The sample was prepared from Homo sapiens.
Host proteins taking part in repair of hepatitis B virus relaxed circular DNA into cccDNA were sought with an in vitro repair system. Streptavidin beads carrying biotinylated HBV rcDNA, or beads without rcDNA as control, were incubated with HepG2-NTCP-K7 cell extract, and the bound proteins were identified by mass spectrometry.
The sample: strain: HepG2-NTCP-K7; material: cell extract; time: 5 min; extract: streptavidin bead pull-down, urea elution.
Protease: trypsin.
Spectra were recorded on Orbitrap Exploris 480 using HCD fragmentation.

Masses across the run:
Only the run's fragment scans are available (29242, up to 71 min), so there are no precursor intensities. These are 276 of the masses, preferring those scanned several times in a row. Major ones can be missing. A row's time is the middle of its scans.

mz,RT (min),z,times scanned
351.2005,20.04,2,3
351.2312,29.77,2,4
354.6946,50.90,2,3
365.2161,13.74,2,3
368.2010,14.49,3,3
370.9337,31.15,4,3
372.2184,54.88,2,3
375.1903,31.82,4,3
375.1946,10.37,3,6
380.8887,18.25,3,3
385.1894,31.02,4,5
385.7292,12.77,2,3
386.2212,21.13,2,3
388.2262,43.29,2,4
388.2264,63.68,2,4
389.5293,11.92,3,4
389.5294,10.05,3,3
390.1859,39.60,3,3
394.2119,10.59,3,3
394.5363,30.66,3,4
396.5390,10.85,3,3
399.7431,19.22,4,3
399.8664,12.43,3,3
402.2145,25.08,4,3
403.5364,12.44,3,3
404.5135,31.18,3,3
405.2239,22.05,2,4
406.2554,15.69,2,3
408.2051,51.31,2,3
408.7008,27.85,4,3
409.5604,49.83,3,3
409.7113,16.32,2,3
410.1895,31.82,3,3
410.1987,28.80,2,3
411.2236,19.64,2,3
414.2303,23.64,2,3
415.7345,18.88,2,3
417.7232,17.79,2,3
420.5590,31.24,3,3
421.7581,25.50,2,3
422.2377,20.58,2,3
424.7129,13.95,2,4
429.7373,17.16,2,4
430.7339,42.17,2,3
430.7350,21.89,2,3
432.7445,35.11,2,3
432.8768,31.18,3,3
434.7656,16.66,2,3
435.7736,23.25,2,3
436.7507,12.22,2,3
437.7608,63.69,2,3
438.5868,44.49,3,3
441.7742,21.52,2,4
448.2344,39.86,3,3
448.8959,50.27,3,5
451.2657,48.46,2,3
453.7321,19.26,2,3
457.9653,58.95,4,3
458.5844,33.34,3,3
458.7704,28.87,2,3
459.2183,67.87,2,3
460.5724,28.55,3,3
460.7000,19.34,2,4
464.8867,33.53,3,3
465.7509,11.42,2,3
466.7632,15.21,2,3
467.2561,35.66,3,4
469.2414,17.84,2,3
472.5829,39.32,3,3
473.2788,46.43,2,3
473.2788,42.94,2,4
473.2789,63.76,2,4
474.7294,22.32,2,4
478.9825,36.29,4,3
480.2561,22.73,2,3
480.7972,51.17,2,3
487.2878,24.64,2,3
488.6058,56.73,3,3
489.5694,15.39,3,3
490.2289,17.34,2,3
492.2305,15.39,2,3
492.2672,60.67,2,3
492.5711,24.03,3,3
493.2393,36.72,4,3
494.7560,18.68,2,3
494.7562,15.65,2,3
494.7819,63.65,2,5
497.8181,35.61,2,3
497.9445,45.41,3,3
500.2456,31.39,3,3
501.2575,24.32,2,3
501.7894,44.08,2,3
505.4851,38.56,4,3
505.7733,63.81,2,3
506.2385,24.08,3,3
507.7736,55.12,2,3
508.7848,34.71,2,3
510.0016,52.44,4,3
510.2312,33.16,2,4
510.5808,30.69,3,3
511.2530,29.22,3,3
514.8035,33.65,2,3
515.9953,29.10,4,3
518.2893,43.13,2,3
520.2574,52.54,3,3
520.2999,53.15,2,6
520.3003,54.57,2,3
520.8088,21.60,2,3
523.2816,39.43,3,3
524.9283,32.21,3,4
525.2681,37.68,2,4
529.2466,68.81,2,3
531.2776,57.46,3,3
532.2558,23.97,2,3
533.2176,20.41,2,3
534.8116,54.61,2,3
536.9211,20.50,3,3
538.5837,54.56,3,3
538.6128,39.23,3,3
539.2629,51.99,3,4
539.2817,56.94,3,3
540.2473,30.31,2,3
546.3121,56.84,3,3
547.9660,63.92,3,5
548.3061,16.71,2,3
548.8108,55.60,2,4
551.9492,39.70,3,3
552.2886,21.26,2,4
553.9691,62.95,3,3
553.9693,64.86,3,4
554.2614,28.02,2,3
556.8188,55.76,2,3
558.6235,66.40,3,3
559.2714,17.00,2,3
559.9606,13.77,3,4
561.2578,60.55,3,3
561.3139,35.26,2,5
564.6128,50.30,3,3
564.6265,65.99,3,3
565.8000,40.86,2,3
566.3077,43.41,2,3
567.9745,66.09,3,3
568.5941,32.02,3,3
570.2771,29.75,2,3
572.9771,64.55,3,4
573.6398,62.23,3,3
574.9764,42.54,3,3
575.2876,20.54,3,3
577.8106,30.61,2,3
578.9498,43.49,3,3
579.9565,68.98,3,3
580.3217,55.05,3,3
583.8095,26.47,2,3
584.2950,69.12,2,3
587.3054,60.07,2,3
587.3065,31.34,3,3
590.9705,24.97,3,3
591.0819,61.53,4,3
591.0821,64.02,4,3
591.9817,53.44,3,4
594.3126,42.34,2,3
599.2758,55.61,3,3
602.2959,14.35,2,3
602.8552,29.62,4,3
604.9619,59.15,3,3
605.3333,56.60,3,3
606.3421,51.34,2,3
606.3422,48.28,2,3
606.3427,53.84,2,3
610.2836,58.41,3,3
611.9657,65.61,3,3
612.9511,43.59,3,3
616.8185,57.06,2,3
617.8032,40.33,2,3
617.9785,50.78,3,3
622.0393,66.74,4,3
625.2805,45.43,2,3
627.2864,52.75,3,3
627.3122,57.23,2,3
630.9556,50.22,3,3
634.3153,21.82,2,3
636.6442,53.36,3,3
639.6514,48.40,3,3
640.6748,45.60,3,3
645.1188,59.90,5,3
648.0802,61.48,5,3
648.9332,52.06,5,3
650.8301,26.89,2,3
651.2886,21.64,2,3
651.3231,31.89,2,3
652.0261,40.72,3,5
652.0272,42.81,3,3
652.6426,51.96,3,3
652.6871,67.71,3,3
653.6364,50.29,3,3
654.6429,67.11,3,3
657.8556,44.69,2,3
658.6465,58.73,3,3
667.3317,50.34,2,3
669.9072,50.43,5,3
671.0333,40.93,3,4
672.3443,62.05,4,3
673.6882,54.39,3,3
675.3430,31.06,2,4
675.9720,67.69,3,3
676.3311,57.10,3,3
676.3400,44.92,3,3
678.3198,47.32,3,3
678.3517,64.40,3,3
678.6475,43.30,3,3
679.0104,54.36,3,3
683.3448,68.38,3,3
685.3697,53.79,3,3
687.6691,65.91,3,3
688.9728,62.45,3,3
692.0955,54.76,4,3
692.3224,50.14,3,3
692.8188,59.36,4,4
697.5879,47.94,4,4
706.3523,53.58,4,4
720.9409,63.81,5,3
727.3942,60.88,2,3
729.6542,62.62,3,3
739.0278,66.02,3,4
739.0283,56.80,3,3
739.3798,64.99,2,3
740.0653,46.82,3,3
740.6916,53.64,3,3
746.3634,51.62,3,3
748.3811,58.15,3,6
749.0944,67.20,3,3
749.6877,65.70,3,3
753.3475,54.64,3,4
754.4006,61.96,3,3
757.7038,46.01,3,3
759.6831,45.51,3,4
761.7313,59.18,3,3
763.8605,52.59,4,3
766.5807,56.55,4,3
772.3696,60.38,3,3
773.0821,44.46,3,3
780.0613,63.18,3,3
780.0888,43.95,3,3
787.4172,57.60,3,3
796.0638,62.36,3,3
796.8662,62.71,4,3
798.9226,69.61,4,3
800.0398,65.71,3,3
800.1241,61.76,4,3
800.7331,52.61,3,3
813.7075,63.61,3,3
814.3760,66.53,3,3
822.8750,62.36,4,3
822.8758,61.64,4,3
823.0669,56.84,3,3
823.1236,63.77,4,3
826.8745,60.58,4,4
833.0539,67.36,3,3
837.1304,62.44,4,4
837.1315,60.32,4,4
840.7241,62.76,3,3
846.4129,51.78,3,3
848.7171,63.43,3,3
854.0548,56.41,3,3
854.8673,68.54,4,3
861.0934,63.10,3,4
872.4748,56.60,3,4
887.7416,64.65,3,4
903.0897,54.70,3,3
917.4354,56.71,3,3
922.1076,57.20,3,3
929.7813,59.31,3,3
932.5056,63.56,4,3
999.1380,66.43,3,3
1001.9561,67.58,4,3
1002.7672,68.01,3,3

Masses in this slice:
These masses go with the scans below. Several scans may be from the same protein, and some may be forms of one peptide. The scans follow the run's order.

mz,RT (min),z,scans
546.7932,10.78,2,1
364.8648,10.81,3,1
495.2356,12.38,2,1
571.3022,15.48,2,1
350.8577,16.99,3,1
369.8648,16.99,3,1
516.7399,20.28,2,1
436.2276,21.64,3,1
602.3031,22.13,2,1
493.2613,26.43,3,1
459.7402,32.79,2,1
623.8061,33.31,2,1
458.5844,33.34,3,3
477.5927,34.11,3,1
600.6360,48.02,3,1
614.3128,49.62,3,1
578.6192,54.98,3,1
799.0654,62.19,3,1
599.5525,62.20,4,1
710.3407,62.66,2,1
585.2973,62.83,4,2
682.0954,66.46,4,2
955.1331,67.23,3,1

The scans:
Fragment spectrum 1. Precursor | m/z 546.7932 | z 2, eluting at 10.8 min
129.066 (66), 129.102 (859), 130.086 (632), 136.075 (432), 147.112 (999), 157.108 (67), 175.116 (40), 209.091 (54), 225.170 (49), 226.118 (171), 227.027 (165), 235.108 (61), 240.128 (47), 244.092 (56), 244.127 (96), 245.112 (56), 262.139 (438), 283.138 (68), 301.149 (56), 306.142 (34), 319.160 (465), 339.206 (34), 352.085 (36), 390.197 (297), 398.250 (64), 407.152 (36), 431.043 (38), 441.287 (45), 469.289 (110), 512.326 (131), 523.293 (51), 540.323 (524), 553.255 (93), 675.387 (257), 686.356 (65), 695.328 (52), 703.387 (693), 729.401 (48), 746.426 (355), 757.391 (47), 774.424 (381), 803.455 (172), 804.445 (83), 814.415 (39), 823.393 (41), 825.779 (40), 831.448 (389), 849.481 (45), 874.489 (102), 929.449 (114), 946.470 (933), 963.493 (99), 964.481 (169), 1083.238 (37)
Peptide call: RLQAAYAGDK
Estimated probability: 99%
From: Spectrin beta chain, non-erythrocytic 1 (SPTBN1, Q01082)
Peak annotations:
* 147.11 = y1
* 946.47 = b9
* 129.10 = y1-H2O
* 703.39 = b6
* 130.09 = y1-NH3
* 540.32 = b5
* 319.16 = y3
* 262.14 = y2
* 136.08 = immonium Y
* 831.45 = b8
* 774.42 = b7
* 746.43 = a7
* 390.20 = y4
* 675.39 = a6
* 803.46 = a8
* 512.33 = a5
* 929.45 = b9-NH3
* 469.29 = b4
* 244.13 = y2-H2O
* 553.26 = y5
* 129.07 = int AG
* 686.36 = b6-NH3
* 398.25 = b3
* 235.11 = int AY
* 301.15 = y3-H2O
* 245.11 = y2-NH3
* 244.09 = int AGD
* 695.33 = y7
* 523.29 = b5-NH3
* 757.39 = b7-NH3
* 823.39 = y8
* 814.42 = b8-NH3
* 407.15 = int YAGD
* 306.14 = int AAY

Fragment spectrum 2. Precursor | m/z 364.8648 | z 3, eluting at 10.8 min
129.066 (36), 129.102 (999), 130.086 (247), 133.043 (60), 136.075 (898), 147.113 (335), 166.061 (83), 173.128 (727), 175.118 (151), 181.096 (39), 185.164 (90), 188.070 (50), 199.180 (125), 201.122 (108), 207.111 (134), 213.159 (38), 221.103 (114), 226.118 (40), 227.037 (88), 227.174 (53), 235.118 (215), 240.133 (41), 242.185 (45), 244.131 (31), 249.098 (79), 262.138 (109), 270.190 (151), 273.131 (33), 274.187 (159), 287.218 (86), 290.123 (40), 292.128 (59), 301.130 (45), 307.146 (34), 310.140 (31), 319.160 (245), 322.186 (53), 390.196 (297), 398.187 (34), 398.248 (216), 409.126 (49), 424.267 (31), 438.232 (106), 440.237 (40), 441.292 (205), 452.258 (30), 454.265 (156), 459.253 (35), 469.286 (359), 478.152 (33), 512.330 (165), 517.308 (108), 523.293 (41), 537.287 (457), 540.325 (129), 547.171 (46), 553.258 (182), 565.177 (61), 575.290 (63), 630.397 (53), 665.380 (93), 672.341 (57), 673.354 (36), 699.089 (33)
Same neutral mass as scan 1, at another charge and at about the same time. Shared peaks include scan 1's b3, b4, b5, y1, y2, y3, y4 and y5.
Peptide call: RLQAAYAGDK
Estimated probability: 99%
From: Spectrin beta chain, non-erythrocytic 1 (SPTBN1, Q01082)
Peak annotations:
* 129.10 = y1-H2O
* 136.08 = immonium Y
* 469.29 = b4
* 147.11 = y1
* 390.20 = y4
* 130.09 = y1-NH3
* 319.16 = y3
* 398.25 = b3
* 441.29 = a4
* 553.26 = y5
* 512.33 = a5
* 270.19 = b2
* 540.33 = b5
* 262.14 = y2
* 292.13 = int YAG
* 523.29 = b5-NH3
* 244.13 = y2-H2O
* 452.26 = b4-NH3

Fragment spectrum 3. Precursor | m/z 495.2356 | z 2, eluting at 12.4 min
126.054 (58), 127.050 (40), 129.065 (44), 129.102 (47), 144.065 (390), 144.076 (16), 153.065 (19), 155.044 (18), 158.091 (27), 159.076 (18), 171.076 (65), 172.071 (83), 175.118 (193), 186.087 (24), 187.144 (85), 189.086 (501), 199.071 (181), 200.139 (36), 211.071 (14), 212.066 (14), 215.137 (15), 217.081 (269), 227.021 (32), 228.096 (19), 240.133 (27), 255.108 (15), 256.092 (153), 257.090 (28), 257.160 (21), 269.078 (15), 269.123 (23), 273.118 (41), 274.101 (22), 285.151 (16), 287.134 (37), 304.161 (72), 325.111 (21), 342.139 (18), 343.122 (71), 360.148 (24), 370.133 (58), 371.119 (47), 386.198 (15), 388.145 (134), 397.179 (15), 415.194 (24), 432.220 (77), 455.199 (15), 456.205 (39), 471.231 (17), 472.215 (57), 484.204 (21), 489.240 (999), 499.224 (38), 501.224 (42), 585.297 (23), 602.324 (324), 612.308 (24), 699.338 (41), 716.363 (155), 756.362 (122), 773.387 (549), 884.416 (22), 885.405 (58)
Peptide call: DTGNIGQER
Estimated probability: 99%
From: Spectrin beta chain, non-erythrocytic 1 (SPTBN1, Q01082)
Peak annotations:
* 489.24 = y4
* 773.39 = y7
* 189.09 = a2
* 602.32 = y5
* 217.08 = b2
* 175.12 = y1
* 199.07 = b2-H2O
* 716.36 = y6
* 256.09 = b3-H2O
* 388.15 = b4
* 756.36 = y7-NH3
* 172.07 = int GN
* 432.22 = y3
* 304.16 = y2
* 370.13 = b4-H2O
* 472.22 = y4-NH3
* 371.12 = b4-NH3
* 501.22 = b5
* 699.34 = y6-NH3
* 273.12 = int TGN
* 287.13 = y2-NH3
* 158.09 = y1-NH3
* 415.19 = y3-NH3
* 360.15 = a4
* 186.09 = int GQ
* 585.30 = y5-NH3
* 274.10 = b3
* 484.20 = b5-NH3
* 159.08 = int TG
* 471.23 = y4-H2O
* 144.08 = int GN-CO
* 255.11 = int TGN-H2O

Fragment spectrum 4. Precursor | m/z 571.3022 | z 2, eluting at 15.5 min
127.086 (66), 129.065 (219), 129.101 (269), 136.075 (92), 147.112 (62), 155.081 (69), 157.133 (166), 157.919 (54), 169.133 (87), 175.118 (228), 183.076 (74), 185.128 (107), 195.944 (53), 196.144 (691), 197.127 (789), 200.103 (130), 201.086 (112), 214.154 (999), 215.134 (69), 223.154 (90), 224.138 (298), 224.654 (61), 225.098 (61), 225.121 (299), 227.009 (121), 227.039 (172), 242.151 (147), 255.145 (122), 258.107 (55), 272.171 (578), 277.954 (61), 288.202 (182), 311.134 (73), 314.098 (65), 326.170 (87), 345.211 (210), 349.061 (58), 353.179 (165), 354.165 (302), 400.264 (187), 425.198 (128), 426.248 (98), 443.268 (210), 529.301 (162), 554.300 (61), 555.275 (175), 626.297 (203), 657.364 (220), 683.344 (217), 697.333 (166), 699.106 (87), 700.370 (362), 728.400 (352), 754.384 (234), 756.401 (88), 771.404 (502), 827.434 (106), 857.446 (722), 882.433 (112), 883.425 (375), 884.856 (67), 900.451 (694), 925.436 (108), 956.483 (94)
Peptide call: QIEAQEK[Carbamyl]PR
Estimated probability: 90%
From: Spectrin beta chain, non-erythrocytic 1 (SPTBN1, Q01082)
Peak annotations:
* 214.15 = a2
* 900.45 = y7
* 272.17 = y2
* 771.40 = y6
* 883.43 = y7-NH3
* 700.37 = y5
* 354.17 = b3-NH3
* 225.12 = b2-NH3
* 224.14 = b2-H2O
* 754.38 = y6-NH3
* 175.12 = y1
* 683.34 = y5-NH3
* 443.27 = y3
* 353.18 = b3-H2O
* 242.15 = b2
* 200.10 = int AQ
* 425.20 = b4-NH3
* 255.15 = y2-NH3
* 882.43 = y7-H2O
* 201.09 = int EA
* 426.25 = y3-NH3
* 183.08 = int EA-H2O
* 554.30 = y4-H2O
* 258.11 = int QE

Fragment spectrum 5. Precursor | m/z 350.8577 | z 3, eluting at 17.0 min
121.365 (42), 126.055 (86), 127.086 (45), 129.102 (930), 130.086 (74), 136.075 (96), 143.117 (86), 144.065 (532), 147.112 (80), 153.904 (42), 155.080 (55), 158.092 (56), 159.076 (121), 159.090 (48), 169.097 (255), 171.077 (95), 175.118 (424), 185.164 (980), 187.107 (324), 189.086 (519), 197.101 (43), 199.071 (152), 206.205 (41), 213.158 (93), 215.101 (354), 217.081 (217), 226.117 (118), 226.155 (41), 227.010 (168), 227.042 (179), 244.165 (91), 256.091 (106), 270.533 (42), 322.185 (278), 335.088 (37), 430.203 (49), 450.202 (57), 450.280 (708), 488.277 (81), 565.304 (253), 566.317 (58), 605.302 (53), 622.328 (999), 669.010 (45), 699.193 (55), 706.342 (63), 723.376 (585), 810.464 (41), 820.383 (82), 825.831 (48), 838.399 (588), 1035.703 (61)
Peptide call: LVDTGDKFR
Estimated probability: 99%
From: Spectrin beta chain, non-erythrocytic 1 (SPTBN1, Q01082)
Peak annotations:
* 622.33 = y5
* 185.16 = a2
* 450.28 = y3
* 838.40 = y7
* 723.38 = y6
* 189.09 = int DT-CO
* 175.12 = y1
* 215.10 = int VD
* 187.11 = int VD-CO
* 322.19 = y2
* 565.30 = y4
* 217.08 = int DT
* 199.07 = int DT-H2O
* 159.08 = int TG
* 213.16 = b2
* 820.38 = y7-H2O
* 706.34 = y6-NH3
* 158.09 = y1-NH3
* 605.30 = y5-NH3

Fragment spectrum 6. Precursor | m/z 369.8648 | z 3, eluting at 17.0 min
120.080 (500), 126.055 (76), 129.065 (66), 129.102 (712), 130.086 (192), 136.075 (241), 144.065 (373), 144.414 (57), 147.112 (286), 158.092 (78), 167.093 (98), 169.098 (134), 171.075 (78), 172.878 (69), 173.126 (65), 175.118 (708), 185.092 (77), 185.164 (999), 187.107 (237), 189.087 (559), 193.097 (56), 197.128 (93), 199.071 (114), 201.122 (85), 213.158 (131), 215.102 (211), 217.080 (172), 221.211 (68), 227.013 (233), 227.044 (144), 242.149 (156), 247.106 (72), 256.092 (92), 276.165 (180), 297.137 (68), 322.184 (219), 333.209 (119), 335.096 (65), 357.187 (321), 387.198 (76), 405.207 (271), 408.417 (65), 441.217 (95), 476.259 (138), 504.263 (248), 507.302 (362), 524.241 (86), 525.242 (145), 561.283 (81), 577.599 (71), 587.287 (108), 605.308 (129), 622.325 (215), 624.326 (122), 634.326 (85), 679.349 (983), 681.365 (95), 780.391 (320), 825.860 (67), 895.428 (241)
Compared with scan 5, the neutral mass is about 57.02 Da heavier. Shared peaks include that scan's b2, y1 and y2. Shifted by that mass: that scan's y3 to 507.30, y4 to 622.33, y5 to 679.35, y6 to 780.39, y7 to 895.43.
Peptide call: LVDTGDK[Carbamidomethyl]FR
Estimated probability: 75%
From: Spectrin beta chain, non-erythrocytic 1 (SPTBN1, Q01082), if the peptide is right
Peak annotations:
* 185.16 = a2
* 679.35 = y5
* 175.12 = y1
* 189.09 = int DT-CO
* 120.08 = immonium F
* 507.30 = y3
* 780.39 = y6
* 895.43 = y7
* 187.11 = int VD-CO
* 322.18 = y2
* 622.33 = y4
* 215.10 = int VD
* 217.08 = int DT
* 213.16 = b2
* 605.31 = y4-NH3
* 199.07 = int DT-H2O
* 158.09 = y1-NH3

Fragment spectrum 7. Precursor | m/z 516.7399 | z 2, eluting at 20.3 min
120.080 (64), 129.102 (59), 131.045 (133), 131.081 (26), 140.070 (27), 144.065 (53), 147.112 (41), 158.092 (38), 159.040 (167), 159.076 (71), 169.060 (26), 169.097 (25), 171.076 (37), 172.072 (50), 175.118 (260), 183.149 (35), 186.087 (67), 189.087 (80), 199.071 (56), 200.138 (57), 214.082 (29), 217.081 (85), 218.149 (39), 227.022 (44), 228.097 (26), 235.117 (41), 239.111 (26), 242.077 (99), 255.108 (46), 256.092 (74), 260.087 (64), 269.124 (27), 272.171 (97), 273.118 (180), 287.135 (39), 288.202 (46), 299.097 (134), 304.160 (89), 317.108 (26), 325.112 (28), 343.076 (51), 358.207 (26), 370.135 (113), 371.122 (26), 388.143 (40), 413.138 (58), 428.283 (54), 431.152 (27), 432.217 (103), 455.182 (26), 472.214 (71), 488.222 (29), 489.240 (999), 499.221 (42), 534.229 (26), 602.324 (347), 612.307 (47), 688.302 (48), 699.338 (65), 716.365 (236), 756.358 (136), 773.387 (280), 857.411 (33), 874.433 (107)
Relative to scan 3, this peptide measures about 43.01 Da heavier. Recurring here: scan 3's y1, y2, y3, y4, y5, y6 and y7. Shifted by that mass: scan 3's b2 to 260.09, b3 to 317.11, b4 to 431.15.
Peptide call: [Carbamyl]-DTGNIGQER
Estimated probability: 90%
From: Spectrin beta chain, non-erythrocytic 1 (SPTBN1, Q01082)
Peak annotations:
* 489.24 = y4
* 602.32 = y5
* 773.39 = y7
* 175.12 = y1
* 716.37 = y6
* 273.12 = int TGN
* 159.04 = b1
* 756.36 = y7-NH3
* 299.10 = b3-H2O
* 131.05 = a1
* 874.43 = y8
* 432.22 = y3
* 242.08 = b2-H2O
* 304.16 = y2
* 159.08 = int TG
* 472.21 = y4-NH3
* 186.09 = int GQ
* 699.34 = y6-NH3
* 260.09 = b2
* 413.14 = b4-H2O
* 172.07 = int GN
* 255.11 = int TGN-H2O
* 287.14 = y2-NH3
* 158.09 = y1-NH3
* 857.41 = y8-NH3
* 431.15 = b4
* 131.08 = int TG-CO
* 317.11 = b3

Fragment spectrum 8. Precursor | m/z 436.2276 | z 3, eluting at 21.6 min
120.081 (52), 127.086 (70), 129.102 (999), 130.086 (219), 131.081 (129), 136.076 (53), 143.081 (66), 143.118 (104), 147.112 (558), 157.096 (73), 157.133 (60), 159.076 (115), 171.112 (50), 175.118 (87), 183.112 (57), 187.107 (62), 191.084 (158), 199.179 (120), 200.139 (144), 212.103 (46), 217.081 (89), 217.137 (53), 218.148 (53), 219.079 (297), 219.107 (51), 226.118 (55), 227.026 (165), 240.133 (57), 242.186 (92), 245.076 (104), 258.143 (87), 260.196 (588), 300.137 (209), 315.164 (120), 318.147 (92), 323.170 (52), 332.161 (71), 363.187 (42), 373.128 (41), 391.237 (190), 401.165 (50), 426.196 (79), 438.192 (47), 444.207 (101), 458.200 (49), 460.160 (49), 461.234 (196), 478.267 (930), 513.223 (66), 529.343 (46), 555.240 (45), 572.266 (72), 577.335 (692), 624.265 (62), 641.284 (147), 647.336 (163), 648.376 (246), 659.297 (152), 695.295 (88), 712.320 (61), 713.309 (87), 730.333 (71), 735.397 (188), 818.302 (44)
Peptide call: AKDEQSAVSMLK
Estimated probability: 99%
From: Spectrin beta chain, non-erythrocytic 1 (SPTBN1, Q01082)
Peak annotations:
* 129.10 = y1-H2O
* 478.27 = y4
* 577.34 = y5
* 260.20 = y2
* 147.11 = y1
* 219.08 = int SM
* 648.38 = y6
* 130.09 = y1-NH3
* 300.14 = int VSM-H2O
* 391.24 = y3
* 191.08 = int SM-CO
* 659.30 = b6
* 641.28 = b6-H2O
* 200.14 = b2
* 131.08 = int SA-CO
* 315.16 = b3
* 159.08 = int SA
* 245.08 = int DE
* 143.12 = int AV-CO
* 444.21 = b4
* 318.15 = int VSM
* 242.19 = y2-H2O
* 217.08 = int DE-CO
* 713.31 = b7-NH3
* 258.14 = int SAV
* 426.20 = b4-H2O
* 572.27 = b5
* 332.16 = int SML
* 730.33 = b7
* 187.11 = int VS
* 712.32 = b7-H2O
* 183.11 = b2-NH3
* 240.13 = int SAV-H2O
* 171.11 = int AV
* 555.24 = b5-NH3

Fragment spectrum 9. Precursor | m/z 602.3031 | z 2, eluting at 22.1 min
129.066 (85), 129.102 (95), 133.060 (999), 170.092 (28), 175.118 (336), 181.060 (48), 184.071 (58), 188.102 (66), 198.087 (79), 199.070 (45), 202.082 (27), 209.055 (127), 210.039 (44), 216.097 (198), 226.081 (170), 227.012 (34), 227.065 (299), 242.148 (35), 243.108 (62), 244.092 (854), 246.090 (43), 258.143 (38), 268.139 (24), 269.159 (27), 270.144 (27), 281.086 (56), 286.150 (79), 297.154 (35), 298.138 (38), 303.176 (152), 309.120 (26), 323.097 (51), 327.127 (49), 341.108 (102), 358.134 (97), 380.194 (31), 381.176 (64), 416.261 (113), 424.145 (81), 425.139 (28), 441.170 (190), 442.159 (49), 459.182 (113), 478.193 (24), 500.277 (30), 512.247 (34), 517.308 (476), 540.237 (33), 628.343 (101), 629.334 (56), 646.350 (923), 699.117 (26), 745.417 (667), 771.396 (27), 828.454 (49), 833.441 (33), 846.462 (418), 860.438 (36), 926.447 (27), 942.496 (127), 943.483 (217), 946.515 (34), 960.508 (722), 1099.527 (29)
Peptide call: DQNTVETLQR
Estimated probability: 99%
From: Spectrin beta chain, non-erythrocytic 1 (SPTBN1, Q01082)
Peak annotations:
* 646.35 = y5
* 244.09 = b2
* 960.51 = y8
* 745.42 = y6
* 517.31 = y4
* 846.46 = y7
* 175.12 = y1
* 227.07 = b2-NH3
* 943.48 = y8-NH3
* 216.10 = a2
* 441.17 = b4-H2O
* 226.08 = b2-H2O
* 303.18 = y2
* 942.50 = y8-H2O
* 416.26 = y3
* 459.18 = b4
* 341.11 = b3-NH3
* 628.34 = y5-H2O
* 358.13 = b3
* 286.15 = y2-NH3
* 243.11 = int QN
* 442.16 = b4-NH3
* 828.45 = y7-H2O
* 242.15 = int LQ
* 540.24 = b5-H2O
* 500.28 = y4-NH3

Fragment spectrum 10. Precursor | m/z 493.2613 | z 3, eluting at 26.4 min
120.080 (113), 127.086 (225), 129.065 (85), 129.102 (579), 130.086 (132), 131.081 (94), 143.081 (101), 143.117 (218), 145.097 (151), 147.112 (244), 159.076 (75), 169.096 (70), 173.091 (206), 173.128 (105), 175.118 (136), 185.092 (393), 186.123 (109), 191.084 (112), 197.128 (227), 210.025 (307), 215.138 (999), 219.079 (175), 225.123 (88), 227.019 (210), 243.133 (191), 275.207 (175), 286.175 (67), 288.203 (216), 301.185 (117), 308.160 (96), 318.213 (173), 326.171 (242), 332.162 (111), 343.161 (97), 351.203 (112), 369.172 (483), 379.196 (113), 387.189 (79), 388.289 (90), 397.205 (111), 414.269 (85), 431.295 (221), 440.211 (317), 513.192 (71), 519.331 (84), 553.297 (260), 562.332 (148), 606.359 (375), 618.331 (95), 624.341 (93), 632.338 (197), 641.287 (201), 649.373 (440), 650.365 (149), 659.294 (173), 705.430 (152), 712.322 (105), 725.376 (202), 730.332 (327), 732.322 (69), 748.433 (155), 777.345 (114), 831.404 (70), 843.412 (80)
Compared with scan 8, this peptide measures about 171.10 Da heavier. The peaks in common include scan 8's b6, b7 and y1. Shifted by that mass: scan 8's y2 to 431.30 (y3 here), y3 to 562.33 (y4 here), y4 to 649.37 (y5 here), y5 to 748.43 (y6 here).
Peptide call: AKDEQSAVSMLK[Carbamyl]K
Estimated probability: 90%
From: Spectrin beta chain, non-erythrocytic 1 (SPTBN1, Q01082)
Peak annotations:
* 129.10 = y1-H2O
* 649.37 = y5
* 730.33 = b7
* 147.11 = y1
* 431.30 = y3
* 641.29 = b6-H2O
* 632.34 = y5-NH3
* 659.29 = b6
* 318.21 = y2
* 748.43 = y6
* 562.33 = y4
* 130.09 = y1-NH3
* 301.19 = y2-NH3
* 332.16 = int SML
* 712.32 = b7-H2O
* 414.27 = y3-NH3

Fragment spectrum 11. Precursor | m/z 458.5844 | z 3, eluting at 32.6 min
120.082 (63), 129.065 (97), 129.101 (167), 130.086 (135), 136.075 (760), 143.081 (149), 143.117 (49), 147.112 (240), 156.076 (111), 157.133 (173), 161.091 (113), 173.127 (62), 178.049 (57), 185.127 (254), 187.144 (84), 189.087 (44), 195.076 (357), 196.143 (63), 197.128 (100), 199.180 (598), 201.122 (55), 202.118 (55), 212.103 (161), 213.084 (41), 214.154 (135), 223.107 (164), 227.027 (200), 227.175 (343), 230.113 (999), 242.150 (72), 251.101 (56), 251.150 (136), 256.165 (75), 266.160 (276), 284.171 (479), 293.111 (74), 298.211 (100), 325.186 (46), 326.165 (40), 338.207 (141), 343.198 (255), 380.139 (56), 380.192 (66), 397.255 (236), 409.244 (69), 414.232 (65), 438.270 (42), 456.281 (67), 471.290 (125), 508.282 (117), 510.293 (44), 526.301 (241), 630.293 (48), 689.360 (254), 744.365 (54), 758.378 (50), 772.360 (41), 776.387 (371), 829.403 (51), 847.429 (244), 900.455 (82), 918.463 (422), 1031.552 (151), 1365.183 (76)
Peptide call: TQILAASYELHK
Estimated probability: 99%
From: Spectrin beta chain, non-erythrocytic 1 (SPTBN1, Q01082)
Peak annotations:
* 230.11 = b2
* 136.08 = immonium Y
* 199.18 = int IL-CO
* 284.17 = y2
* 918.46 = y8
* 776.39 = y6
* 227.18 = int IL
* 266.16 = y2-H2O
* 343.20 = b3
* 185.13 = int LA
* 689.36 = y5
* 847.43 = y7
* 526.30 = y4
* 147.11 = y1
* 397.26 = y3
* 157.13 = int LA-CO
* 129.10 = y1-H2O
* 223.11 = int SY-CO
* 212.10 = b2-H2O
* 1031.55 = y9
* 143.08 = int AA
* 251.15 = int LH
* 214.15 = int QI-CO
* 130.09 = y1-NH3
* 508.28 = y4-H2O
* 298.21 = int ILA
* 900.46 = y8-H2O
* 256.17 = int LAA
* 293.11 = int YE
* 242.15 = int QI
* 456.28 = b4
* 380.19 = y6-NH3^2+
* 251.10 = int SY
* 202.12 = a2
* 758.38 = y6-H2O
* 325.19 = b3-H2O
* 510.29 = b5-NH3
* 438.27 = b4-H2O
* 213.08 = b2-NH3
* 326.17 = b3-NH3

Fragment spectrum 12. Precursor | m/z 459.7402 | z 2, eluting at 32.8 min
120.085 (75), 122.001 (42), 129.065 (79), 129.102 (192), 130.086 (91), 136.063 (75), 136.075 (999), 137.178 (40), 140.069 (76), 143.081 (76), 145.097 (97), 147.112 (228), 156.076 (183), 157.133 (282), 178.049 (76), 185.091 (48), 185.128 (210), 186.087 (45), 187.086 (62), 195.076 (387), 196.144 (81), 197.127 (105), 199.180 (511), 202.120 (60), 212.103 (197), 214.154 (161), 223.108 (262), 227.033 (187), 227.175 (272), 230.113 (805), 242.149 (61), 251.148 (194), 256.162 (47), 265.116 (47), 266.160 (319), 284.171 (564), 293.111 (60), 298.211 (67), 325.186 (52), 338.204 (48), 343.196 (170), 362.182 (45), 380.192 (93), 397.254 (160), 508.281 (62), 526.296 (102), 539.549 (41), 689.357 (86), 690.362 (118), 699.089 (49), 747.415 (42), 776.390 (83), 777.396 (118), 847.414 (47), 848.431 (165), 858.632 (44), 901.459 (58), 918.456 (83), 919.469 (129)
Against scan 11, this peptide measures about 455.27 Da lighter. Recurring here: scan 11's y1, y2, y3, y4, y5 and y6.
Peptide call: AASYELHK
Estimated probability: 90%
From: Spectrin beta chain, non-erythrocytic 1 (SPTBN1, Q01082)
Peak annotations:
* 136.08 = immonium Y
* 230.11 = b3
* 284.17 = y2
* 266.16 = y2-H2O
* 147.11 = y1
* 212.10 = b3-H2O
* 129.10 = y1-H2O
* 397.25 = y3
* 526.30 = y4
* 380.19 = int ELH
* 130.09 = y1-NH3
* 689.36 = y5
* 776.39 = y6
* 143.08 = b2
* 508.28 = y4-H2O
* 202.12 = a3
* 362.18 = int ELH-H2O

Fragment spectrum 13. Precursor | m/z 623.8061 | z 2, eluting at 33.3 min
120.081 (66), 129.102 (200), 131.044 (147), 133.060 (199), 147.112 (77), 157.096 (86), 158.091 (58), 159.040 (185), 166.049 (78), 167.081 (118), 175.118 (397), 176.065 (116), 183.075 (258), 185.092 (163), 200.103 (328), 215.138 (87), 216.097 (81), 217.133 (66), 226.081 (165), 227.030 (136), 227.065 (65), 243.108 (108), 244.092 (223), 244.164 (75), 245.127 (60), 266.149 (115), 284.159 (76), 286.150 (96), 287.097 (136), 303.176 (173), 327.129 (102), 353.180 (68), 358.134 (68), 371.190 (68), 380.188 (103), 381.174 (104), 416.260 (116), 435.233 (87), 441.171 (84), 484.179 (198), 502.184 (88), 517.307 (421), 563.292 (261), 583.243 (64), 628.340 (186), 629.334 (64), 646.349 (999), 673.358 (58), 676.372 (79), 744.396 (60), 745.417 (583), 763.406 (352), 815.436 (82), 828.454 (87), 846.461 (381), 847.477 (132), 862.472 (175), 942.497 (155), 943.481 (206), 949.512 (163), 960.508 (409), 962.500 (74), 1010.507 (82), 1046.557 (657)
Compared with scan 9, this peptide measures about 43.01 Da heavier. Recurring here: that scan's y1, y2, y3, y4, y5, y6, y7 and y8. Shifted by that mass: scan 9's b2 to 287.10, b4 to 502.18.
Peptide call: [Carbamyl]-DQNTVETLQR
Estimated probability: 90%
From: Spectrin beta chain, non-erythrocytic 1 (SPTBN1, Q01082)
Peak annotations:
* 646.35 = y5
* 745.42 = y6
* 517.31 = y4
* 960.51 = y8
* 175.12 = y1
* 846.46 = y7
* 943.48 = y8-NH3
* 484.18 = b4-H2O
* 628.34 = y5-H2O
* 159.04 = b1
* 303.18 = y2
* 942.50 = y8-H2O
* 131.04 = a1
* 287.10 = b2
* 416.26 = y3
* 243.11 = int QN
* 286.15 = y2-NH3
* 502.18 = b4
* 215.14 = int TL
* 828.45 = y7-H2O
* 216.10 = int NT
* 583.24 = b5-H2O
* 158.09 = y1-NH3

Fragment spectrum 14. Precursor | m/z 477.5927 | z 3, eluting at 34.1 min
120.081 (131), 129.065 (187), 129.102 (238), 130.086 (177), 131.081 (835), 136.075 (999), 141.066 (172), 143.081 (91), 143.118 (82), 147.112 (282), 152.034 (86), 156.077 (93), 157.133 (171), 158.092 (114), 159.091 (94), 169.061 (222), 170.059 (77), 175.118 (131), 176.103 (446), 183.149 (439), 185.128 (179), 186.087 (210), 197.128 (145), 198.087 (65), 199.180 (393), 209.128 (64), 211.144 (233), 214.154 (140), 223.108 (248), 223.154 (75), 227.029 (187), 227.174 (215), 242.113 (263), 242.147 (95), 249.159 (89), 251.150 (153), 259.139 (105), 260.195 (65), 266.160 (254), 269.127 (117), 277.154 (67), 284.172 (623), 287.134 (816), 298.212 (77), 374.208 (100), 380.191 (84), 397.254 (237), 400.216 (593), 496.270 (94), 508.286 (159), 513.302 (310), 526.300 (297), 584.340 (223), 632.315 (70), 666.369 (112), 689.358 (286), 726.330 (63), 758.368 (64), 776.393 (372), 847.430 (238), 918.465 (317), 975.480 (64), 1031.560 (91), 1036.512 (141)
Against scan 11, this peptide measures about 57.02 Da heavier. Recurring here: that scan's y2, y3, y4, y5, y6, y7, y8 and y9. Shifted by that mass: that scan's b2 to 287.13, b3 to 400.22, b4 to 513.30.
Peptide call: [Carbamidomethyl]-TQILAASYELHK
Estimated probability: 75%
From: Spectrin beta chain, non-erythrocytic 1 (SPTBN1, Q01082), if the peptide is right
Peak annotations:
* 136.08 = immonium Y
* 131.08 = a1
* 287.13 = b2
* 284.17 = y2
* 400.22 = b3
* 199.18 = int IL-CO
* 776.39 = y6
* 918.47 = y8
* 513.30 = b4
* 526.30 = y4
* 689.36 = y5
* 147.11 = y1
* 266.16 = y2-H2O
* 847.43 = y7
* 129.10 = y1-H2O
* 397.25 = y3
* 584.34 = b5
* 227.17 = int IL
* 185.13 = int LA
* 130.09 = y1-NH3
* 157.13 = int LA-CO
* 508.29 = y4-H2O
* 251.15 = int LH
* 269.13 = b2-H2O
* 259.14 = a2
* 496.27 = b4-NH3
* 1031.56 = y9
* 143.08 = int AA
* 380.19 = y6-NH3^2+
* 298.21 = int ILA
* 223.15 = int LH-CO

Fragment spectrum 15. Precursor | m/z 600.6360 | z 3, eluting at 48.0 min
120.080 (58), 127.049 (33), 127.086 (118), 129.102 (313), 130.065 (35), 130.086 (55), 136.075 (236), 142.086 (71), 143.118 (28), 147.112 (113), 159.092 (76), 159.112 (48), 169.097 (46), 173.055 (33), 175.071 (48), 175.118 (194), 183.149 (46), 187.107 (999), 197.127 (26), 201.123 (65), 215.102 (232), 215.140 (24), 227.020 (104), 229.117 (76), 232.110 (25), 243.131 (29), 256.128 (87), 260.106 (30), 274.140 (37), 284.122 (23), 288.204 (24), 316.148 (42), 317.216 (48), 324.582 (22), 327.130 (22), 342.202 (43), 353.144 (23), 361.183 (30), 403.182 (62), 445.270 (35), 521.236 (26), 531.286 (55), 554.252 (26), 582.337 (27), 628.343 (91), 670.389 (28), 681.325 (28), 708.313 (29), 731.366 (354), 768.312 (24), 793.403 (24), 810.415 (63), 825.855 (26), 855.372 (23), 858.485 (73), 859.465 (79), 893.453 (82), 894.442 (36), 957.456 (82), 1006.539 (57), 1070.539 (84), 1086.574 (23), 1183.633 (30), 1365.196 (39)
Peptide call: DVSSVELLM[Oxidation]NNHQGIK
Estimated probability: 99%
From: Spectrin beta chain, non-erythrocytic 1 (SPTBN1, Q01082)
Peak annotations:
* 187.11 = a2
* 129.10 = y1-H2O
* 215.10 = b2
* 147.11 = y1
* 1070.54 = y9
* 957.46 = y8
* 893.45 = y8-CH4SO
* 810.42 = y7
* 403.18 = int SSVE
* 1006.54 = y9-CH4SO
* 130.09 = y1-NH3
* 159.11 = y3^2+
* 317.22 = y3
* 342.20 = int VEL
* 316.15 = int SVE
* 274.14 = a3
* 445.27 = y4
* 1183.63 = y10
* 582.34 = y5
* 793.40 = y14^2+
* 284.12 = b3-H2O

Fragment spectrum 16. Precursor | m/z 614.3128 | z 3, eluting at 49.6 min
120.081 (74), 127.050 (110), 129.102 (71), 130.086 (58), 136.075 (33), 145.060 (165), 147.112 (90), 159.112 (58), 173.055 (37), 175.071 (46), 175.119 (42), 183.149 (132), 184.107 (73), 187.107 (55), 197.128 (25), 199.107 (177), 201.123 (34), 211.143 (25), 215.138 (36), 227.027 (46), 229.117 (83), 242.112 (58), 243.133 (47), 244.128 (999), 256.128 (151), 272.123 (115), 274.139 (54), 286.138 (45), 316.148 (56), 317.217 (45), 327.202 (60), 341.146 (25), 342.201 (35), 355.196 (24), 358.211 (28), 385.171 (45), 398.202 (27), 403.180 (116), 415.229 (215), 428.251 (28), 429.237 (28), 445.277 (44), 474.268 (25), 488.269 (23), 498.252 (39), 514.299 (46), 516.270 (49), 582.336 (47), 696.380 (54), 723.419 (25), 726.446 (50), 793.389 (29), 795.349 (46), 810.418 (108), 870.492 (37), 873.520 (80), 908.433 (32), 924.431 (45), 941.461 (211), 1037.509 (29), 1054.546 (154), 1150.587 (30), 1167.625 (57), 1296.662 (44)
Against scan 15, this peptide measures about 41.03 Da heavier. Recurring here: scan 15's y1, y3, y3^2+, y4, y5 and y7.
Peptide call: [Carbamidomethyl]-DVSSVELLMNNHQGIK
Estimated probability: 85%
From: Spectrin beta chain, non-erythrocytic 1 (SPTBN1, Q01082)
Peak annotations:
* 244.13 = a2
* 941.46 = y8
* 145.06 = a1
* 1054.55 = y9
* 256.13 = int VSS-H2O
* 403.18 = int SSVE
* 272.12 = b2
* 810.42 = y7
* 147.11 = y1
* 229.12 = int VE
* 129.10 = y1-H2O
* 159.11 = y3^2+
* 130.09 = y1-NH3
* 1167.63 = y10
* 316.15 = int SVE
* 187.11 = int VS
* 274.14 = int VSS
* 696.38 = y6
* 243.13 = int EL
* 582.34 = y5
* 175.07 = int SS
* 317.22 = y3
* 924.43 = y8-NH3
* 1296.66 = y11
* 445.28 = y4
* 173.06 = b1
* 215.14 = int EL-CO
* 342.20 = int VEL
* 201.12 = int VE-CO
* 1150.59 = y10-NH3
* 793.39 = y7-NH3
* 1037.51 = y9-NH3
* 428.25 = y4-NH3
* 341.15 = b3-H2O

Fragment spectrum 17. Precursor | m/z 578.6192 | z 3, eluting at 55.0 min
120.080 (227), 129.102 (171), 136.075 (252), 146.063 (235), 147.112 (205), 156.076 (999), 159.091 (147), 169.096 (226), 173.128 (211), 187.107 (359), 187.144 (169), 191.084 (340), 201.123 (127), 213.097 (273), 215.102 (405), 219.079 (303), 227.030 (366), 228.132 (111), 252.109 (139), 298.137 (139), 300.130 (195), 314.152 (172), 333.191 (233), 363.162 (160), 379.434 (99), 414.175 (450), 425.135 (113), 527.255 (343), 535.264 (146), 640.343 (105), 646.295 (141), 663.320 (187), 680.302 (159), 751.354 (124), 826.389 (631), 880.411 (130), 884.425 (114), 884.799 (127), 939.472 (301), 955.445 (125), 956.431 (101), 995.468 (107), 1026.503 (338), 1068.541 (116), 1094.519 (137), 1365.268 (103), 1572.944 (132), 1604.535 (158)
Peptide call: VDTVNHLADELINSGH
Estimated probability: 99%
From: Spectrin beta chain, non-erythrocytic 1 (SPTBN1, Q01082)
Peak annotations:
* 156.08 = y1
* 414.18 = y4
* 215.10 = b2
* 187.11 = a2
* 527.26 = y5
* 213.10 = y2
* 300.13 = y3
* 298.14 = b3-H2O
* 1094.52 = b10
* 955.45 = y9
* 1068.54 = y10
* 640.34 = y6

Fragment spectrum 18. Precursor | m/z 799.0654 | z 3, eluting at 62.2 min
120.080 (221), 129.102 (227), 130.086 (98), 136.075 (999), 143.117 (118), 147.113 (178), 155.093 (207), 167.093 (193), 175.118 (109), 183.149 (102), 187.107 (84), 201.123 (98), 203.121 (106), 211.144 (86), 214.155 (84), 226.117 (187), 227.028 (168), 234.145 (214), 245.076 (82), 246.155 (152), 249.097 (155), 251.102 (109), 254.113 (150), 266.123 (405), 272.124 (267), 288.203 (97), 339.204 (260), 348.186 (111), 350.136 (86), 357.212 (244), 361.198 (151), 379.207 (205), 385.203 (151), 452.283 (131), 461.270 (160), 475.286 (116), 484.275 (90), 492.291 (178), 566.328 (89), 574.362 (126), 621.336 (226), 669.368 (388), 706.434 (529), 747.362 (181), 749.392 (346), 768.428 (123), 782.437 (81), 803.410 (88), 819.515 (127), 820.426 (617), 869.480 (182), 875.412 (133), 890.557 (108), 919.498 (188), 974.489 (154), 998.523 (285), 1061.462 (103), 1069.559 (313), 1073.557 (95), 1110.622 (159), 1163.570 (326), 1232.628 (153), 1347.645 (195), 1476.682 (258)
Peptide call: HQILEQAVEDYAETVH[Carbamidomethyl]QLSK
Estimated probability: 90%
From: Spectrin beta chain, non-erythrocytic 1 (SPTBN1, Q01082)
Peak annotations:
* 136.08 = immonium Y
* 820.43 = b7
* 266.12 = b2
* 669.37 = y5
* 749.39 = b6
* 1163.57 = b10
* 1069.56 = y9
* 998.52 = y8
* 1476.68 = y12
* 129.10 = y1-H2O
* 621.34 = b5
* 234.15 = y2
* 379.21 = b3
* 1347.65 = y11
* 919.50 = b8
* 869.48 = y7
* 147.11 = y1
* 492.29 = b4
* 249.10 = b2-NH3
* 1232.63 = y10
* 361.20 = b3-H2O
* 768.43 = y6
* 475.29 = y4
* 130.09 = y1-NH3
* 201.12 = int TV
* 484.28 = int QILE
* 803.41 = b7-NH3
* 350.14 = int DYA
* 245.08 = int ED

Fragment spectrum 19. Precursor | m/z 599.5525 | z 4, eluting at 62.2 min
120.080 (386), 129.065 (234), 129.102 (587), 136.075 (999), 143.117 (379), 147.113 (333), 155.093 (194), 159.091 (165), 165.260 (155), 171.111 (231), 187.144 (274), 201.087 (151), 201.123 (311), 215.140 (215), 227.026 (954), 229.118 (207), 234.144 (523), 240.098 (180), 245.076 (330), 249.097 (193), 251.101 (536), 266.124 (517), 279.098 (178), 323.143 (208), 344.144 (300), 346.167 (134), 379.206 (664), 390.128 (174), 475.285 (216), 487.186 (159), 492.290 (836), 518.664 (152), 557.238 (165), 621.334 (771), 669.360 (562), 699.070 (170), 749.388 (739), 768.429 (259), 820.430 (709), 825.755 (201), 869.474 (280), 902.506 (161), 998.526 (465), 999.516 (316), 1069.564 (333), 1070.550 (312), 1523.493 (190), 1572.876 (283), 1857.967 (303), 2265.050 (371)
Same neutral mass as scan 18, at another charge and at about the same time. Shared peaks include that scan's y1, y2, y4, y5, y6, y7, y8 and y9.
Peptide call: HQILEQAVEDYAETVH[Carbamidomethyl]QLSK
Estimated probability: 90%
From: Spectrin beta chain, non-erythrocytic 1 (SPTBN1, Q01082)
Peak annotations:
* 136.08 = immonium Y
* 492.29 = b4
* 621.33 = b5
* 749.39 = b6
* 820.43 = b7
* 379.21 = b3
* 129.10 = y1-H2O
* 669.36 = y5
* 251.10 = int DY-CO
* 234.14 = y2
* 266.12 = b2
* 998.53 = y8
* 143.12 = int AV-CO
* 147.11 = y1
* 1069.56 = y9
* 245.08 = int ED
* 201.12 = int TV
* 344.14 = int VED
* 869.47 = y7
* 768.43 = y6
* 171.11 = int AV
* 475.29 = y4
* 323.14 = int H[Carbamidomethyl]Q
* 229.12 = int VE
* 249.10 = b2-NH3
* 279.10 = int DY
* 201.09 = int AE

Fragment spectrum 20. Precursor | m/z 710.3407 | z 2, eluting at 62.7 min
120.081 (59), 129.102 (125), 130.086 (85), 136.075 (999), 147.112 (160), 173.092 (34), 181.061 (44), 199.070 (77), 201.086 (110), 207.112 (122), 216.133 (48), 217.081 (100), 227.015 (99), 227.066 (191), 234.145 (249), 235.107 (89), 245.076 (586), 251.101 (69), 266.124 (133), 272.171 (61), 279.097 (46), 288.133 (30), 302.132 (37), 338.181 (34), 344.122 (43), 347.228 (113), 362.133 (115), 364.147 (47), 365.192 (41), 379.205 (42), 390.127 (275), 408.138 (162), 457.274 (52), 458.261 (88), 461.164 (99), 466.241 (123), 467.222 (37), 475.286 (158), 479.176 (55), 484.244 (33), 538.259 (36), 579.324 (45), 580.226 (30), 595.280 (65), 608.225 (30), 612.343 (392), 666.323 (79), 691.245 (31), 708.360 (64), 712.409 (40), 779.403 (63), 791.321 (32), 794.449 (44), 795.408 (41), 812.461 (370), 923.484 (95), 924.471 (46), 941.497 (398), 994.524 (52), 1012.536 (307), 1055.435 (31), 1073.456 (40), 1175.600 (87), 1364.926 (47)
Relative to scan 18, the neutral mass is about 975.51 Da lighter. Recurring here: scan 18's y1, y2 and y4.
Peptide call: EDYAETVHQLSK
Estimated probability: 99%
From: Spectrin beta chain, non-erythrocytic 1 (SPTBN1, Q01082)
Peak annotations:
* 136.08 = immonium Y
* 245.08 = b2
* 941.50 = y8
* 612.34 = y5
* 812.46 = y7
* 1012.54 = y9
* 390.13 = b3-H2O
* 234.15 = y2
* 227.07 = b2-H2O
* 408.14 = b3
* 147.11 = y1
* 475.29 = y4
* 266.12 = int HQ
* 129.10 = y1-H2O
* 466.24 = int TVHQ
* 207.11 = int YA-CO
* 347.23 = y3
* 201.09 = int AE
* 217.08 = a2
* 461.16 = b4-H2O
* 923.48 = y8-H2O
* 235.11 = int YA
* 458.26 = y4-NH3
* 1175.60 = y10
* 130.09 = y1-NH3
* 251.10 = int DY-CO
* 479.18 = b4
* 457.27 = y4-H2O
* 994.52 = y9-H2O
* 216.13 = y2-H2O
* 364.15 = int YAE
* 924.47 = y8-NH3
* 279.10 = int DY
* 794.45 = y7-H2O
* 379.21 = int HQL
* 365.19 = int VHQ
* 1073.46 = b9
* 302.13 = int AET
* 467.22 = int ETVH
* 338.18 = int TVH
* 173.09 = int AE-CO
* 1055.44 = b9-H2O
* 691.25 = b6-H2O
* 608.23 = b5
* 580.23 = a5

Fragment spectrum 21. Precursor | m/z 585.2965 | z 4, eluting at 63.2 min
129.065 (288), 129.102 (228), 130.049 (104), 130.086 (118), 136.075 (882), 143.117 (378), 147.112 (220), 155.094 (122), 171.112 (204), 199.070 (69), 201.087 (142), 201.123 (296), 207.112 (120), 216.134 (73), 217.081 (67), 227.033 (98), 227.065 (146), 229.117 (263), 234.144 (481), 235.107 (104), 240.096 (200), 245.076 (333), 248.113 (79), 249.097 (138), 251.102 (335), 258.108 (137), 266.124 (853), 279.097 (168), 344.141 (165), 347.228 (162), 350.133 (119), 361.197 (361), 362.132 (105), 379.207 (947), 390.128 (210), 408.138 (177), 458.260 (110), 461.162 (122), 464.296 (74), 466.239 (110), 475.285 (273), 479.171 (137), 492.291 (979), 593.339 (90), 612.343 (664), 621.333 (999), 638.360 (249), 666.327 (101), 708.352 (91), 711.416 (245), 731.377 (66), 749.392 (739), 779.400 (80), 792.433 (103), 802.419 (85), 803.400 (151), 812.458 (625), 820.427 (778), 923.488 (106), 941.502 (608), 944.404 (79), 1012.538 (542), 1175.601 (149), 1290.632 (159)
Relative to scan 18, this peptide measures about 57.02 Da lighter. The peaks in common include scan 18's b3, b4, b5, b6, b7, y1, y2 and y4. Shifted by that mass: scan 18's y5 to 612.34, y6 to 711.42, y7 to 812.46, y8 to 941.50, y9 to 1012.54.
Peptide call: HQILEQAVEDYAETVHQLSK
Estimated probability: 99%
From: Spectrin beta chain, non-erythrocytic 1 (SPTBN1, Q01082)
Peak annotations:
* 621.33 = b5
* 492.29 = b4
* 379.21 = b3
* 136.08 = immonium Y
* 266.12 = b2
* 820.43 = b7
* 749.39 = b6
* 612.34 = y5
* 812.46 = y7
* 941.50 = y8
* 1012.54 = y9
* 234.14 = y2
* 143.12 = int AV-CO
* 361.20 = b3-H2O
* 251.10 = int DY-CO
* 245.08 = int ED
* 201.12 = int TV
* 475.29 = y4
* 229.12 = int VE
* 711.42 = y6
* 129.10 = y1-H2O
* 147.11 = y1
* 390.13 = int EDY-H2O
* 171.11 = int AV
* 240.10 = int EQ-H2O
* 408.14 = int EDY
* 279.10 = int DY
* 344.14 = int VED
* 347.23 = y3
* 1290.63 = y11
* 803.40 = b7-NH3
* 1175.60 = y10
* 227.07 = int ED-H2O
* 201.09 = int AE
* 249.10 = b2-NH3
* 258.11 = int EQ
* 207.11 = int YA-CO
* 350.13 = int DYA
* 130.09 = y1-NH3
* 458.26 = y4-NH3
* 466.24 = int TVHQ
* 923.49 = y8-H2O
* 235.11 = int YA
* 792.43 = a7
* 593.34 = a5
* 802.42 = b7-H2O
* 248.11 = b2-H2O
* 464.30 = a4
* 216.13 = y2-H2O
* 217.08 = int ED-CO
* 731.38 = b6-H2O

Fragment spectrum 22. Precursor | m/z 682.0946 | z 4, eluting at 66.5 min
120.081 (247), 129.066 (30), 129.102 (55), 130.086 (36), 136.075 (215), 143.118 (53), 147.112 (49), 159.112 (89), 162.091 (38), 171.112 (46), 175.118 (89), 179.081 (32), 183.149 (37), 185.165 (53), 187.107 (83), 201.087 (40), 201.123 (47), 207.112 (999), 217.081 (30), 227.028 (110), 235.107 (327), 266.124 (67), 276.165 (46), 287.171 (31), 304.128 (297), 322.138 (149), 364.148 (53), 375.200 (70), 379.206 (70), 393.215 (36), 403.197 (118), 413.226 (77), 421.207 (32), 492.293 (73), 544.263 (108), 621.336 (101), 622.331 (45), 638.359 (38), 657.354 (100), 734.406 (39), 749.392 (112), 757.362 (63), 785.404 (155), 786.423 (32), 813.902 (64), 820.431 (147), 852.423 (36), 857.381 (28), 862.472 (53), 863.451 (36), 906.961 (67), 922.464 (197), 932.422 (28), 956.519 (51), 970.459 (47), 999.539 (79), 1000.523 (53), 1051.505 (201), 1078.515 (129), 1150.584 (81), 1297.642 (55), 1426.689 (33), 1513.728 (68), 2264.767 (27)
Compared with scan 19, this peptide measures about 330.17 Da heavier. Shared peaks include that scan's b2, b3, b4, b5, b6 and b7. Moved by the same mass: scan 19's y5 to 999.54 (y8 here).
Peptide call: HQILEQAVEDYAETVHQLSK[Carbamyl]TSR
Estimated probability: 85%
From: Spectrin beta chain, non-erythrocytic 1 (SPTBN1, Q01082)
Peak annotations:
* 136.08 = immonium Y
* 820.43 = b7
* 749.39 = b6
* 621.34 = b5
* 175.12 = y1
* 999.54 = y8
* 492.29 = b4
* 375.20 = b6^2+
* 379.21 = b3
* 266.12 = b2
* 862.47 = y7
* 734.41 = y6

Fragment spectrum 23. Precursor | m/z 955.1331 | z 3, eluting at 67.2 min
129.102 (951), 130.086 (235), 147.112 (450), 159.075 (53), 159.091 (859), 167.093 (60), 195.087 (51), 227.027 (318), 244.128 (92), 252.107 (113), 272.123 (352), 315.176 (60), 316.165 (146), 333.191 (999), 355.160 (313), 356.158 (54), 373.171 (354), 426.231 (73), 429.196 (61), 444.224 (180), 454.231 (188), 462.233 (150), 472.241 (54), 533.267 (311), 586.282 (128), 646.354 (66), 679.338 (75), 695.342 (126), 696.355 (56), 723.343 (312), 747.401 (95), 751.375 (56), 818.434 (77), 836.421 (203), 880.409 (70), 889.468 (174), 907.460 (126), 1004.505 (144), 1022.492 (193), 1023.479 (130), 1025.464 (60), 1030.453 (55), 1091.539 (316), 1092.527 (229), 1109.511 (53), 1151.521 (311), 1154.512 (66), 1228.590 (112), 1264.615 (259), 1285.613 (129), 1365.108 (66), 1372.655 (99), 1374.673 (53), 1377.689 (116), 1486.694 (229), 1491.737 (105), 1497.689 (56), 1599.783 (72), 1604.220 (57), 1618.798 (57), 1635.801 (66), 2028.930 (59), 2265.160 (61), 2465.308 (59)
Peptide call: [Carbamidomethyl]-VDTVNHLADELINSGHSDAATIAEWK
Estimated probability: 75%
From: Spectrin beta chain, non-erythrocytic 1 (SPTBN1, Q01082), if the peptide is right
Peak annotations:
* 333.19 = y2
* 129.10 = a1
* 159.09 = immonium W
* 147.11 = y1
* 373.17 = b3
* 272.12 = b2
* 1091.54 = y10
* 355.16 = b3-H2O
* 723.34 = b6
* 1151.52 = b10
* 533.27 = y4
* 1264.62 = b11
* 130.09 = y1-NH3
* 1486.69 = y14
* 836.42 = b7
* 1022.49 = b9
* 454.23 = b8^2+
* 444.22 = y3-H2O
* 889.47 = y8
* 462.23 = y3
* 316.17 = y2-NH3
* 1004.51 = y9
* 1023.48 = b19^2+
* 1285.61 = y12
* 586.28 = b5
* 695.34 = a6
* 907.46 = b8
* 1377.69 = b12
* 252.11 = int NH
* 1228.59 = y11
* 1491.74 = b13
* 1372.66 = y13
* 747.40 = y6
* 244.13 = a2
* 818.43 = y7
* 1599.78 = y15
* 1635.80 = b15
* 646.35 = y5
* 429.20 = int LADE
* 167.09 = int GH-CO
* 2028.93 = b19-NH3
* 1618.80 = b15-NH3
* 472.24 = b4
* 1109.51 = b21^2+
* 195.09 = int GH

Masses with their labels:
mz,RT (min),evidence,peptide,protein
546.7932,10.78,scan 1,RLQAAYAGDK,SPTBN1
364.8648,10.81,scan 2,RLQAAYAGDK,SPTBN1
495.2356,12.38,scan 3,DTGNIGQER,SPTBN1
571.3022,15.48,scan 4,QIEAQEK[Carbamyl]PR,SPTBN1
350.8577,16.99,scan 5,LVDTGDKFR,SPTBN1
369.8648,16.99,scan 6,LVDTGDK[Carbamidomethyl]FR (uncertain),"SPTBN1, if the peptide is right"
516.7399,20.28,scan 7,[Carbamyl]-DTGNIGQER,SPTBN1
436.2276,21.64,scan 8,AKDEQSAVSMLK,SPTBN1
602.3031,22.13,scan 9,DQNTVETLQR,SPTBN1
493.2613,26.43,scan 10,AKDEQSAVSMLK[Carbamyl]K,SPTBN1
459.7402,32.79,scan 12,AASYELHK,SPTBN1
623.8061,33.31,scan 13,[Carbamyl]-DQNTVETLQR,SPTBN1
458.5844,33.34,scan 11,TQILAASYELHK,SPTBN1
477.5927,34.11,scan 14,[Carbamidomethyl]-TQILAASYELHK (uncertain),"SPTBN1, if the peptide is right"
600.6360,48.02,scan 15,DVSSVELLM[Oxidation]NNHQGIK,SPTBN1
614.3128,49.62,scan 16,[Carbamidomethyl]-DVSSVELLMNNHQGIK,SPTBN1
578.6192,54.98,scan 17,VDTVNHLADELINSGH,SPTBN1
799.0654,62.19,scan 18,HQILEQAVEDYAETVH[Carbamidomethyl]QLSK,SPTBN1
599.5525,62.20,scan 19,HQILEQAVEDYAETVH[Carbamidomethyl]QLSK,SPTBN1
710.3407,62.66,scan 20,EDYAETVHQLSK,SPTBN1
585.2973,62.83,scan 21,HQILEQAVEDYAETVHQLSK,SPTBN1
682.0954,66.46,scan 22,HQILEQAVEDYAETVHQLSK[Carbamyl]TSR,SPTBN1
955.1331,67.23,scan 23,[Carbamidomethyl]-VDTVNHLADELINSGHSDAATIAEWK (uncertain),"SPTBN1, if the peptide is right"

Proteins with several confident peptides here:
- Scans 1, 2, 3, 4, 5, 7, 8, 9, 10, 11, 12, 13, 15, 16, 17, 18, 19, 20, 21 and 22: 14 peptides of Spectrin beta chain, non-erythrocytic 1 (SPTBN1, Q01082). These scans cover residues 1621-1656, 1746-1770, 1798-1809, 1835-1844, 1869-1878, 1907-1915 and 1933-1957 of its 2364 residues. Scans 6, 14 and 23 may belong here too.